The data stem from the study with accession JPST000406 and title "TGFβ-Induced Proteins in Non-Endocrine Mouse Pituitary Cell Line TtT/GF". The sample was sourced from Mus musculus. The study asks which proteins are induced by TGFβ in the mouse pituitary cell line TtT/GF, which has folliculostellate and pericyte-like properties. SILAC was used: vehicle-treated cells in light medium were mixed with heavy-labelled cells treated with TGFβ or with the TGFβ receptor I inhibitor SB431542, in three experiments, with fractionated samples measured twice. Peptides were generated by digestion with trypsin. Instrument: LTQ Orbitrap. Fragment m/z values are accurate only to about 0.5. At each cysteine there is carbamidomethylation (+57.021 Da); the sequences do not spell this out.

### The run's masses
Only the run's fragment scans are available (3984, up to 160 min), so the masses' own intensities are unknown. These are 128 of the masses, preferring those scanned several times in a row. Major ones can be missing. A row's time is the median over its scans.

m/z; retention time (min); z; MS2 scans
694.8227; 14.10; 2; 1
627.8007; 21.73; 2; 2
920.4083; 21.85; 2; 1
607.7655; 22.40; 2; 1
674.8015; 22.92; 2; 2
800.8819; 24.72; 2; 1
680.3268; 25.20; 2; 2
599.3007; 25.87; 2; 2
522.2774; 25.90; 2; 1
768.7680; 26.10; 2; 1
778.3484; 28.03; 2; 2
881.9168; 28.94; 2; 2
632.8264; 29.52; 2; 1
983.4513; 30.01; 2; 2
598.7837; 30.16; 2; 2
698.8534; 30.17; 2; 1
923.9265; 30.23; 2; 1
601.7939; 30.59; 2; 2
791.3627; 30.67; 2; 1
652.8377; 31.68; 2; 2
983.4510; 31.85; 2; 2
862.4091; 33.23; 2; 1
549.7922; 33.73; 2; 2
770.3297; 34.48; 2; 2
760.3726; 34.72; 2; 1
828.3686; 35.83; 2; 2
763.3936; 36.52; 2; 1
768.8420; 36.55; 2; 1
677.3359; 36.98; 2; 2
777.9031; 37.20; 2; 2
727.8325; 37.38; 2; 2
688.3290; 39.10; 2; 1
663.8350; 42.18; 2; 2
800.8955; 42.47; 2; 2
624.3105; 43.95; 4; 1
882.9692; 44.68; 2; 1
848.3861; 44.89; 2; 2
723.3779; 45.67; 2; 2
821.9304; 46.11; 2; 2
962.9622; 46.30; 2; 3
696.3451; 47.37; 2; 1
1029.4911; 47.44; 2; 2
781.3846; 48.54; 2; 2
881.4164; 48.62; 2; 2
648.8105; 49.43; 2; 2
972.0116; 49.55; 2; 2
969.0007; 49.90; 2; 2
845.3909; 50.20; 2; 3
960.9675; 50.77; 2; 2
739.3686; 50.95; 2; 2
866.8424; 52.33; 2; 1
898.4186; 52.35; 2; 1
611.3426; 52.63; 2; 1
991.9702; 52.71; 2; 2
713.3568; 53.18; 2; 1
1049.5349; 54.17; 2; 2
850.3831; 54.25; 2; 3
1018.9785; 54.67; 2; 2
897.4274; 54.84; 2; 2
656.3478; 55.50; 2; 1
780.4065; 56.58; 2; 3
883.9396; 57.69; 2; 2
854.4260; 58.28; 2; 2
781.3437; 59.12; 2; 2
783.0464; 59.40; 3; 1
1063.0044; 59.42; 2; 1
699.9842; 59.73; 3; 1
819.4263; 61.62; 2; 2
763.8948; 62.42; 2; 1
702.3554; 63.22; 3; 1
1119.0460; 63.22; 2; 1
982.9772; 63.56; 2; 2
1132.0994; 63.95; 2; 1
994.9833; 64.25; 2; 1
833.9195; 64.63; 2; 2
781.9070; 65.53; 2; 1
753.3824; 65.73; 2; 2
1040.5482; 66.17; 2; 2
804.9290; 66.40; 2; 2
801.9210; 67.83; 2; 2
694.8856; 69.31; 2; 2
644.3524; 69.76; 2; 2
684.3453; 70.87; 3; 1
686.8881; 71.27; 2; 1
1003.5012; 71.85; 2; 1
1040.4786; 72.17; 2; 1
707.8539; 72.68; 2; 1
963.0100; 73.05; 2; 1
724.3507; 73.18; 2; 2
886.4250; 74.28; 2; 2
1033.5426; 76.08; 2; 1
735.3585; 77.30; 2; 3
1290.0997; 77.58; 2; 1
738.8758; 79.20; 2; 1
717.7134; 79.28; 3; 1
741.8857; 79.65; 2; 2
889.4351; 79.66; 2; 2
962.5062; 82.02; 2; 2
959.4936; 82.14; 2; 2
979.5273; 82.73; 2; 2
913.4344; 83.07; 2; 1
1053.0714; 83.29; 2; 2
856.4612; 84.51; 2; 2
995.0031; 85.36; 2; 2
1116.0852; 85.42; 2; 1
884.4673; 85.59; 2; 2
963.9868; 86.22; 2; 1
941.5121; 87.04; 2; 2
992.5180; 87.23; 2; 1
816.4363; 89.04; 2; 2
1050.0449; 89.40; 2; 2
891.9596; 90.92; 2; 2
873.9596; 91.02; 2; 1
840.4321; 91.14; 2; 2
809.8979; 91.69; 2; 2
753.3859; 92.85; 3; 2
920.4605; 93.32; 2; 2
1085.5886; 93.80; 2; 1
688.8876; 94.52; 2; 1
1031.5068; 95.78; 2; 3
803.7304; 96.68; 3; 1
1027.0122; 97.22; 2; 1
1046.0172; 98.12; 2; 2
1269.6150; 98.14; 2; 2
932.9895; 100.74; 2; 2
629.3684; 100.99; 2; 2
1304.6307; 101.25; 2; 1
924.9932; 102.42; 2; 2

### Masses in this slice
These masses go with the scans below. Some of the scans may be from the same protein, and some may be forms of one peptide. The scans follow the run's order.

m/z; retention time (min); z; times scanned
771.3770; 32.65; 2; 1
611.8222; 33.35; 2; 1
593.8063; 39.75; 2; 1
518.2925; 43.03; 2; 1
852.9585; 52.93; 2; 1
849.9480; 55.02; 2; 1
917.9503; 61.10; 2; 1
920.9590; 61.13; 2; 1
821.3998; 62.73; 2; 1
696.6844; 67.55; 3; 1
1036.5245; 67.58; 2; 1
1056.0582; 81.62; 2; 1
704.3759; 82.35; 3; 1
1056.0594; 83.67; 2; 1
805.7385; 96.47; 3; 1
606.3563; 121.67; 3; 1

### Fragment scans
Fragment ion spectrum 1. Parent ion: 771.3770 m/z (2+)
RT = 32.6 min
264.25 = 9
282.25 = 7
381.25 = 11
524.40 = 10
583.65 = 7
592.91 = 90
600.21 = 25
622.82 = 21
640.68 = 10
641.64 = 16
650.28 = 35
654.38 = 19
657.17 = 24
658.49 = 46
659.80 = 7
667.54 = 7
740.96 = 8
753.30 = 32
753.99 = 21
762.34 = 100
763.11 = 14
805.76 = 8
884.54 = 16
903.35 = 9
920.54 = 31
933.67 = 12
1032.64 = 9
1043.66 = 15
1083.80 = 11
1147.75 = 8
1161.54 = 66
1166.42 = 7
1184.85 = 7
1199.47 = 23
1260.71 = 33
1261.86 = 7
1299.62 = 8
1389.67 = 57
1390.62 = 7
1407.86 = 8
Best match: LEDTYFDR[Label:13C(6)]DVEK[Label:13C(6)] (0.99)
From: Hydroxymethylglutaryl-CoA synthase, cytoplasmic (Hmgcs1, Q8JZK9)
Peaks accounted for: 264.25: y2-H2O; 282.25: y2; 381.25: y3; 592.91: y9++; 650.28: y10++; 658.49: y5; 762.34: p-H2O++; 884.54: b7; 920.54: y7; 1083.80: y8; 1161.54: b9; 1184.85: y9; 1260.71: b10; 1261.86: b10 13C; 1299.62: y10; 1389.67: b11; 1390.62: b11 13C

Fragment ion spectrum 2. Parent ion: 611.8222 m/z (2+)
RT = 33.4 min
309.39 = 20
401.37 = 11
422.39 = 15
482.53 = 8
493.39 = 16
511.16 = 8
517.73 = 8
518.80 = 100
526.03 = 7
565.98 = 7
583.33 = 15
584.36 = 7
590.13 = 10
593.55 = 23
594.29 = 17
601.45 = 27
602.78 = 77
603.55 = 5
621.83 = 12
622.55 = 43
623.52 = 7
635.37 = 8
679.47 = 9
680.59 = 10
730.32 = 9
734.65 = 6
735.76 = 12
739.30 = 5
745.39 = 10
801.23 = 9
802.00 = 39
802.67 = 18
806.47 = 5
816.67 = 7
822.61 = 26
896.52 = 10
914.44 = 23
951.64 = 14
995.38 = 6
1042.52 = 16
Best match: GDVESIEAIQR[Label:13C(6)] (0.99)
From: Leucine-rich PPR motif-containing protein, mitochondrial (Lrpprc, Q6PB66)
Peaks accounted for: 309.39: y2; 401.37: b4; 422.39: y3; 493.39: y4; 526.03: y9++; 583.33: b6-H2O or y10++; 601.45: b6; 602.78: p-H2O++; 622.55: y5; 623.52: y5 13C; 730.32: b7; 735.76: y6; 801.23: b8; 822.61: y7; 896.52: b9-H2O; 914.44: b9; 951.64: y8; 1042.52: b10

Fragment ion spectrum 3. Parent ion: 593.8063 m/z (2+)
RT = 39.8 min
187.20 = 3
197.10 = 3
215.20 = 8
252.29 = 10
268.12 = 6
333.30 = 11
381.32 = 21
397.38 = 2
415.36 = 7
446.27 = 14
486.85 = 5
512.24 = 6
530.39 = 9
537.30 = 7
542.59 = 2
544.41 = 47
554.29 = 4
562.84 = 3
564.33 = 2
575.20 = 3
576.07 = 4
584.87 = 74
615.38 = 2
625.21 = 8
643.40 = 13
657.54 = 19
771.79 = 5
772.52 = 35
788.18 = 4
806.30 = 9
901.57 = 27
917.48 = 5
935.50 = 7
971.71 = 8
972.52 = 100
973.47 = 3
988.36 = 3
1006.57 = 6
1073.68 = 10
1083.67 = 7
Best match: LTAEDLYEAR[Label:13C(6)] (0.99)
From: Plectin (Plec, Q9QXS1)
Peaks accounted for: 187.20: a2; 197.10: b2-H2O; 215.20: b2; 252.29: y2; 381.32: y3; 397.38: b4-H2O; 415.36: b4; 486.85: y8++; 512.24: b5-H2O; 530.39: b5; 537.30: y9++; 544.41: y4; 584.87: p-H2O++; 615.38: a6; 643.40: b6; 657.54: y5; 772.52: y6; 901.57: y7; 917.48: b8-H2O; 935.50: b8; 972.52: y8; 973.47: y8 13C; 1006.57: b9; 1073.68: y9

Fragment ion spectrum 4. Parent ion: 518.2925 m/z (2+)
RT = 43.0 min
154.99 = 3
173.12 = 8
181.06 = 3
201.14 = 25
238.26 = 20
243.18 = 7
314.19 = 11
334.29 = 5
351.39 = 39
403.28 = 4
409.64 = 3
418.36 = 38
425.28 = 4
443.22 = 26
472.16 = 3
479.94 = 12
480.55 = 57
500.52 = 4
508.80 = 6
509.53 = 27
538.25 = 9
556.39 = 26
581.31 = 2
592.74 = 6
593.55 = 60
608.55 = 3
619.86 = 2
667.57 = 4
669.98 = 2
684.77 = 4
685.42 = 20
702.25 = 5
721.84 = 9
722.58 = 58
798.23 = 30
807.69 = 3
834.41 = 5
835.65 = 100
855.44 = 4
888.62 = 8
Best match: AELELELGR[Label:13C(6)] (0.99)
From: Plectin (Plec, Q9QXS1)
Peaks accounted for: 173.12: a2; 181.06: y1; 201.14: b2; 238.26: y2; 314.19: b3; 334.29: y3-NH3; 351.39: y3; 418.36: y7++; 425.28: b4-H2O; 443.22: b4; 480.55: y4; 509.53: p-H2O++; 538.25: b5-H2O; 556.39: b5; 593.55: y5; 667.57: b6-H2O; 685.42: b6; 722.58: y6; 835.65: y7; 855.44: b8

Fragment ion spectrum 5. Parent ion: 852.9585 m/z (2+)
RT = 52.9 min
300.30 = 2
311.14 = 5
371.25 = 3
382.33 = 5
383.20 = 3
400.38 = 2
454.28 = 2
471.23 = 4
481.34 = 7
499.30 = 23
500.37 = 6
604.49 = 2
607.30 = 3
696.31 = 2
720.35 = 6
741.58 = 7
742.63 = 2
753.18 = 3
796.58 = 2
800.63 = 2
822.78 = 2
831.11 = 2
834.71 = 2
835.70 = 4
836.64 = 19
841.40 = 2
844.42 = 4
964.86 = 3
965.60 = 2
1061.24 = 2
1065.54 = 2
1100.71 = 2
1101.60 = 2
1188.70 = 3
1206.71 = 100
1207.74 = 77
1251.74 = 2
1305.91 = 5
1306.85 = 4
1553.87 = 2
Best match: EAQAVPATLQELEATK[Label:13C(6)] (0.90)
From: Plectin (Plec, Q9QXS1)
Peaks accounted for: 311.14: b3-H2O; 382.33: b4-H2O; 400.38: b4; 454.28: y4; 471.23: a5; 481.34: b5-H2O; 499.30: b5; 500.37: b5 13C; 753.18: y14++; 1188.70: y11-H2O; 1206.71: y11; 1207.74: y11 13C; 1251.74: b12; 1305.91: y12; 1306.85: y12 13C

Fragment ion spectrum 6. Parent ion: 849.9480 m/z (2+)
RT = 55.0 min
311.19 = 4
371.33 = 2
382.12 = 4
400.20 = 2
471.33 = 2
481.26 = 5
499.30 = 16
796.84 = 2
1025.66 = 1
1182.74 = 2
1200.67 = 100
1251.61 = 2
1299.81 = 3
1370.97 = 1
Against scan 5, this peptide measures about 6.02 Da lighter. Recurring here: scan 5's b4, b5 and b12. Shifted by that mass: scan 5's y11 to 1200.67, y12 to 1299.81.
Best match: EAQAVPATLQELEATK (0.90)
From: Plectin (Plec, Q9QXS1)
Peaks accounted for: 311.19: b3-H2O; 382.12: b4-H2O; 400.20: b4; 471.33: a5; 481.26: b5-H2O; 499.30: b5; 1182.74: y11-H2O; 1200.67: y11; 1251.61: b12; 1299.81: y12

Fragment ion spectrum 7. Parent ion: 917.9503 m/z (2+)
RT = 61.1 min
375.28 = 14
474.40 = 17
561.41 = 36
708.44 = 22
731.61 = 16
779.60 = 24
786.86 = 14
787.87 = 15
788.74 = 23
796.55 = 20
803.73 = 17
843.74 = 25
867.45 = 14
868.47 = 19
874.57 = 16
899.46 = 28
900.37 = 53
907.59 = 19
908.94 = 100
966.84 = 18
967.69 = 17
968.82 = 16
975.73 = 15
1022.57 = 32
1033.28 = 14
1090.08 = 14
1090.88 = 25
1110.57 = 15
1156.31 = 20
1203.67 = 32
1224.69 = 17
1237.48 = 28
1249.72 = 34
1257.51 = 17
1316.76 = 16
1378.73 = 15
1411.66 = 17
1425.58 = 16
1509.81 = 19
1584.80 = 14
Best match: QTNLENLDQAFSVAER (0.99)
From: Plectin (Plec, Q9QXS1)
Peaks accounted for: 375.28: y3; 474.40: y4; 561.41: y5; 708.44: y6; 779.60: y7; 796.55: b7-NH3; 803.73: y14++; 907.59: y8; 908.94: p-H2O++; 1022.57: y9; 1110.57: b10-NH3; 1249.72: y11; 1378.73: y12

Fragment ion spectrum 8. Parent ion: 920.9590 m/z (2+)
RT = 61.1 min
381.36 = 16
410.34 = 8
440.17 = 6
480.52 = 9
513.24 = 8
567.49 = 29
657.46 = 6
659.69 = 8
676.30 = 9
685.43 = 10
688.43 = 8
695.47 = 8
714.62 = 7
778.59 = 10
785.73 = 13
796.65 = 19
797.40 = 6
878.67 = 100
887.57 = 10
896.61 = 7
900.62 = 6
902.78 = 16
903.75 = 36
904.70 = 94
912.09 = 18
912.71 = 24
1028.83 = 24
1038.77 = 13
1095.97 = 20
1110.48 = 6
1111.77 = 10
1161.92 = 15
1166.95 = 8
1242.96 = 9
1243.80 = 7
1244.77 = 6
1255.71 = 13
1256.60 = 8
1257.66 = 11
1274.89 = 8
Against scan 7, the neutral mass is about 6.02 Da heavier. Moved by the same mass: scan 7's y3 to 381.36, y4 to 480.52, y5 to 567.49, y6 to 714.62, y7 to 785.73.
Best match: QTNLENLDQAFSVAER[Label:13C(6)] (0.90)
From: Plectin (Plec, Q9QXS1)
Peaks accounted for: 381.36: y3; 440.17: b4-NH3; 480.52: y4; 567.49: y5; 714.62: y6; 785.73: y7; 796.65: b7-NH3; 896.61: y8-NH3; 900.62: a8; 912.09: p-H2O++; 1028.83: y9; 1038.77: b9-H2O; 1110.48: b10-NH3; 1255.71: y11; 1256.60: y11 13C; 1257.66: b11-NH3; 1274.89: b11

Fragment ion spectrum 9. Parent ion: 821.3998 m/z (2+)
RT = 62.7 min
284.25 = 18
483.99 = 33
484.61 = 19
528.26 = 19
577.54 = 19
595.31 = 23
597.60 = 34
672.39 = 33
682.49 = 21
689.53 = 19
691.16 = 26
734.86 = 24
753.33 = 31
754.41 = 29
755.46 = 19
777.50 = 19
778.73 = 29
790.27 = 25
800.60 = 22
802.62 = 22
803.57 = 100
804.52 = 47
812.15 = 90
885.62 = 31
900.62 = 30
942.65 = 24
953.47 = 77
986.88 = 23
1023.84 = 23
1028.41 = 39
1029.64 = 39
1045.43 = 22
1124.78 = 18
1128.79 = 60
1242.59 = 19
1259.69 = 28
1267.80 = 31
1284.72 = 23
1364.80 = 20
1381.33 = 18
Best match: AGDMENAENILTVMK[Label:13C(6)] (0.70)
From: Leucine-rich PPR motif-containing protein, mitochondrial (Lrpprc, Q6PB66), if the peptide is right
Peaks accounted for: 284.25: y2; 484.61: y4; 597.60: y5; 672.39: b7-NH3; 689.53: b7; 691.16: y12-H2O++; 800.60: b8-H2O; 812.15: p-H2O++; 953.47: y8; 1045.43: b10; 1242.59: b12-NH3; 1259.69: b12; 1267.80: y11

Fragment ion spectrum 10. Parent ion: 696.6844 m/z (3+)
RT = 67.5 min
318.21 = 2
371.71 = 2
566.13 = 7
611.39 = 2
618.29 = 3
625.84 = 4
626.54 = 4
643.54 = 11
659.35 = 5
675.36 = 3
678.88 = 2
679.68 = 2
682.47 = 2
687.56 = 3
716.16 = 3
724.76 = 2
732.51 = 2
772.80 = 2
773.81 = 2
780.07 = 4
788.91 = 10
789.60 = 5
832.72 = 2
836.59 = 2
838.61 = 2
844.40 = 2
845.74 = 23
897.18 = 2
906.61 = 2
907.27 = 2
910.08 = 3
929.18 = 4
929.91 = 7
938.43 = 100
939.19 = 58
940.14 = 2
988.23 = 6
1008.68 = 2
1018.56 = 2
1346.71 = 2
Best match: IVGELEQM[Oxidation]VSEDVPLDHR[Label:13C(6)] (0.99)
From: Vigilin (Hdlbp, Q8VDJ3)
Peaks accounted for: 318.21: y2; 643.54: y5; 780.07: y13-H2O++; 788.91: y13++; 845.74: y14++; 910.08: y15++; 938.43: y16++; 988.23: y17++; 1346.71: b12

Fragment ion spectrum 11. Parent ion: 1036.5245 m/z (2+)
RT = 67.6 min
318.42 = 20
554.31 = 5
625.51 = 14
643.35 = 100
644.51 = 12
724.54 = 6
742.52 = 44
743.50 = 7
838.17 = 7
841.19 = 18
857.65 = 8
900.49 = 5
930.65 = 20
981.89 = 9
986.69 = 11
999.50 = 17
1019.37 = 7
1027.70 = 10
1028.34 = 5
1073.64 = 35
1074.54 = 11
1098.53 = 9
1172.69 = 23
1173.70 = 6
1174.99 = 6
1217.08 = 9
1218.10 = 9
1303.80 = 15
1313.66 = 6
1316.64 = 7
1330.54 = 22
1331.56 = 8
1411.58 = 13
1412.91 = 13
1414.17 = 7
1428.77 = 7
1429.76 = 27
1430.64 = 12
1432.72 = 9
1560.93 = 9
Against scan 10, the neutral mass is about 16.00 Da lighter. The peaks in common include scan 10's y2 and y5. Shifted by that mass, divided by the ion's charge: scan 10's b12 to 1330.54, y16++ to 930.65.
Best match: IVGELEQMVSEDVPLDHR[Label:13C(6)] (0.99)
From: Vigilin (Hdlbp, Q8VDJ3)
Peaks accounted for: 318.42: y2; 625.51: y5-H2O; 643.35: y5; 644.51: y5 13C; 724.54: y6-H2O; 742.52: y6; 743.50: y6 13C; 857.65: y7; 900.49: b8; 930.65: y16++; 986.69: y8; 999.50: b9; 1027.70: p-H2O++; 1073.64: y9; 1074.54: y9 13C; 1172.69: y10; 1173.70: y10 13C; 1303.80: y11; 1313.66: b12-NH3; 1330.54: b12; 1331.56: b12 13C; 1411.58: b13-H2O; 1412.91: b13-NH3; 1429.76: b13; 1430.64: b13 13C; 1560.93: y13

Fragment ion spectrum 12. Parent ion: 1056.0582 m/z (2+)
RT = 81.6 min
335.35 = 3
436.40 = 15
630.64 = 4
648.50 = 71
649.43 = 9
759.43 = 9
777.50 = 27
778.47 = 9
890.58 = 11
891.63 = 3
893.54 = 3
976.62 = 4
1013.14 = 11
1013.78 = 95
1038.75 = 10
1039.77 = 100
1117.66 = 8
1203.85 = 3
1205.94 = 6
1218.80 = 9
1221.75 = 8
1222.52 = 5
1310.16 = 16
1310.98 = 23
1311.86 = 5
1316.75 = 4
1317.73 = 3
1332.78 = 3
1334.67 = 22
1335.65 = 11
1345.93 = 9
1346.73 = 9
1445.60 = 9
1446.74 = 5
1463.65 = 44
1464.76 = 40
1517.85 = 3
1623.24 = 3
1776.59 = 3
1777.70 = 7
Best match: FLEVQYLTGGLIEPDTPGR[Label:13C(6)] (0.90)
From: Plectin (Plec, Q9QXS1)
Peaks accounted for: 335.35: y3; 436.40: y4; 648.50: y6; 649.43: y6 13C; 759.43: y7-H2O; 777.50: y7; 778.47: y7 13C; 890.58: y8; 891.63: y8 13C; 893.54: b7; 976.62: b8-H2O; 1117.66: y11; 1203.85: b11-H2O; 1218.80: y12; 1221.75: b11; 1316.75: b12-H2O; 1334.67: b12; 1335.65: b12 13C

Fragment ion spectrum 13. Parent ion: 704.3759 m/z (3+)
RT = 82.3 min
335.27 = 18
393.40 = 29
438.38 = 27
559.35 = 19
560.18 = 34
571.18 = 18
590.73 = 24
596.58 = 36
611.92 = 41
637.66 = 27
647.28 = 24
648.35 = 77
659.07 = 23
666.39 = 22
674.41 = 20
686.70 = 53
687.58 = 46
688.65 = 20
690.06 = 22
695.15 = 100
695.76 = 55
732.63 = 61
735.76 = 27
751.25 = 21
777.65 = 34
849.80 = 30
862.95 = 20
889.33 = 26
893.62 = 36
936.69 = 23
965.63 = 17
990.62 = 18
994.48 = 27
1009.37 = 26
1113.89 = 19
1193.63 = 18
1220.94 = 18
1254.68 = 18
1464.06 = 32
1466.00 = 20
Same neutral mass as scan 12, at another charge. Recurring here: that scan's b7, y3, y6 and y7.
Best match: FLEVQYLTGGLIEPDTPGR[Label:13C(6)] (0.85)
From: Plectin (Plec, Q9QXS1)
Peaks accounted for: 335.27: y3; 559.35: y11++; 648.35: y6; 659.07: b12-H2O++; 666.39: y13++; 732.63: b13++; 777.65: y7; 889.33: b16++; 893.62: b7; 994.48: b8; 1464.06: b13

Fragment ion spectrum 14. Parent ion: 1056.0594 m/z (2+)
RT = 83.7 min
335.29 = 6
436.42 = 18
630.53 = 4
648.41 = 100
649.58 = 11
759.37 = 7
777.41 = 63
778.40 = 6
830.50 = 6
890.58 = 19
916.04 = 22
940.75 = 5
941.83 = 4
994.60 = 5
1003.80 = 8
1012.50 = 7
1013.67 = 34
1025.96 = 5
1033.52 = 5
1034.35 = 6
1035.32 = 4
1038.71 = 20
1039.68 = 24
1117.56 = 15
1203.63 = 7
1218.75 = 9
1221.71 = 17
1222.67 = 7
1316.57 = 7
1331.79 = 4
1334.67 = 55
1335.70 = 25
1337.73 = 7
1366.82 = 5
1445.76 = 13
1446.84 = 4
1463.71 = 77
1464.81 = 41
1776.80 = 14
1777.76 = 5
The same neutral mass as scan 13, in a different charge state. Shared peaks include scan 13's b8, b13, y3, y6 and y7.
Best match: FLEVQYLTGGLIEPDTPGR[Label:13C(6)] (0.99)
From: Plectin (Plec, Q9QXS1)
Peaks accounted for: 335.29: y3; 436.42: y4; 630.53: y6-H2O; 648.41: y6; 649.58: y6 13C; 759.37: y7-H2O; 777.41: y7; 778.40: y7 13C; 890.58: y8; 994.60: b8; 1003.80: y9; 1033.52: b9-H2O; 1117.56: y11; 1203.63: b11-H2O; 1218.75: y12; 1221.71: b11; 1222.67: b11 13C; 1331.79: y13; 1334.67: b12; 1335.70: b12 13C; 1445.76: b13-H2O; 1463.71: b13; 1464.81: b13 13C; 1776.80: b16; 1777.76: b16 13C

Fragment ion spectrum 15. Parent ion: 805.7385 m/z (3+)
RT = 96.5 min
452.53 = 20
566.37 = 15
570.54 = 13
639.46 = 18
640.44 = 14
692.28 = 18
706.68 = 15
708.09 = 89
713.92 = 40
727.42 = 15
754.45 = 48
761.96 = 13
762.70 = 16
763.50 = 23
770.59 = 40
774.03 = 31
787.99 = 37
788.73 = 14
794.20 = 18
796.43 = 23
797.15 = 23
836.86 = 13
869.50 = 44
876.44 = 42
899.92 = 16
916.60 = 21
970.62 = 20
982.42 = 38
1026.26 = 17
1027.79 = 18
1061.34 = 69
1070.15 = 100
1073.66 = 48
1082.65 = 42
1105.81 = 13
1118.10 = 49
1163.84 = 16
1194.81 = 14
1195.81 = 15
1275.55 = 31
Best match: IYPEEMIQTGISAIDGMNSIAR[Label:13C(6)] (0.99)
From: V-type proton ATPase subunit B, brain isoform (Atp6v1b2, P62814)
Peaks accounted for: 452.53: y4; 566.37: y5; 706.68: y14++; 754.45: y7; 763.50: b6; 770.59: y15++; 774.03: b14++; 869.50: y8; 876.44: b7; 916.60: b17-H2O++; 982.42: y9 or b18++; 1026.26: b19++; 1070.15: y20++; 1073.66: b20-H2O++; 1082.65: b20++; 1105.81: b9; 1118.10: b21++; 1275.55: b11

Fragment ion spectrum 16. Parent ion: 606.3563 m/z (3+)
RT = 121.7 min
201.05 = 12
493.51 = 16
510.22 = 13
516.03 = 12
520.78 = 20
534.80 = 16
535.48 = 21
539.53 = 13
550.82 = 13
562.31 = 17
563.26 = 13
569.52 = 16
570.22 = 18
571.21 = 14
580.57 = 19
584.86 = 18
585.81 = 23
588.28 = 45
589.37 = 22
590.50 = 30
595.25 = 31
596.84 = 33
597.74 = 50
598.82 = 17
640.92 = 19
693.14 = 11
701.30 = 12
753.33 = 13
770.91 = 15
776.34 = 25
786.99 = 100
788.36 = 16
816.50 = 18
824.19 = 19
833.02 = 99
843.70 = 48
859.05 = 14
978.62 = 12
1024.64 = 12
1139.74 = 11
Best match: DAQVVQVVLDGLSNILK[Label:13C(6)] (0.65)
From: Importin subunit alpha-3 (Kpna4, O35343), if the peptide is right
Peaks accounted for: 493.51: y4; 539.53: y10++; 580.57: y5; 824.19: b16-H2O++; 833.02: b16++; 978.62: y9

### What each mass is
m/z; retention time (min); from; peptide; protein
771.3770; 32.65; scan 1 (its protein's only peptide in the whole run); LEDTYFDR[Label:13C(6)]DVEK[Label:13C(6)]; Hmgcs1 (rests on one peptide)
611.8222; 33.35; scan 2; GDVESIEAIQR[Label:13C(6)]; Lrpprc
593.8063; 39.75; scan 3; LTAEDLYEAR[Label:13C(6)]; Plec
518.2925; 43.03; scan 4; AELELELGR[Label:13C(6)]; Plec
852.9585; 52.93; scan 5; EAQAVPATLQELEATK[Label:13C(6)]; Plec
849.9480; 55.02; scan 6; EAQAVPATLQELEATK; Plec
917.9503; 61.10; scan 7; QTNLENLDQAFSVAER; Plec
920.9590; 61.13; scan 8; QTNLENLDQAFSVAER[Label:13C(6)]; Plec
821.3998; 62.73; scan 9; AGDMENAENILTVMK[Label:13C(6)] (uncertain); Lrpprc, if the peptide is right
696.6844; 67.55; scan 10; IVGELEQM[Oxidation]VSEDVPLDHR[Label:13C(6)]; Hdlbp
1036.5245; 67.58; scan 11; IVGELEQMVSEDVPLDHR[Label:13C(6)]; Hdlbp
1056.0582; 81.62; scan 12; FLEVQYLTGGLIEPDTPGR[Label:13C(6)]; Plec
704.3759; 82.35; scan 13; FLEVQYLTGGLIEPDTPGR[Label:13C(6)]; Plec
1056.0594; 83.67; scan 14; FLEVQYLTGGLIEPDTPGR[Label:13C(6)]; Plec
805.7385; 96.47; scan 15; IYPEEMIQTGISAIDGMNSIAR[Label:13C(6)]; Atp6v1b2
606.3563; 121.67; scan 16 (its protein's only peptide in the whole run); DAQVVQVVLDGLSNILK[Label:13C(6)] (uncertain); Kpna4, if the peptide is right (rests on one peptide)

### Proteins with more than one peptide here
- Scans 3, 4, 5, 6, 7, 8, 12, 13 and 14: 5 peptides of Plectin (Plec, Q9QXS1). These scans cover residues 361-376, 1259-1274, 2087-2095, 3791-3800 and 4531-4549 of its 4691 residues.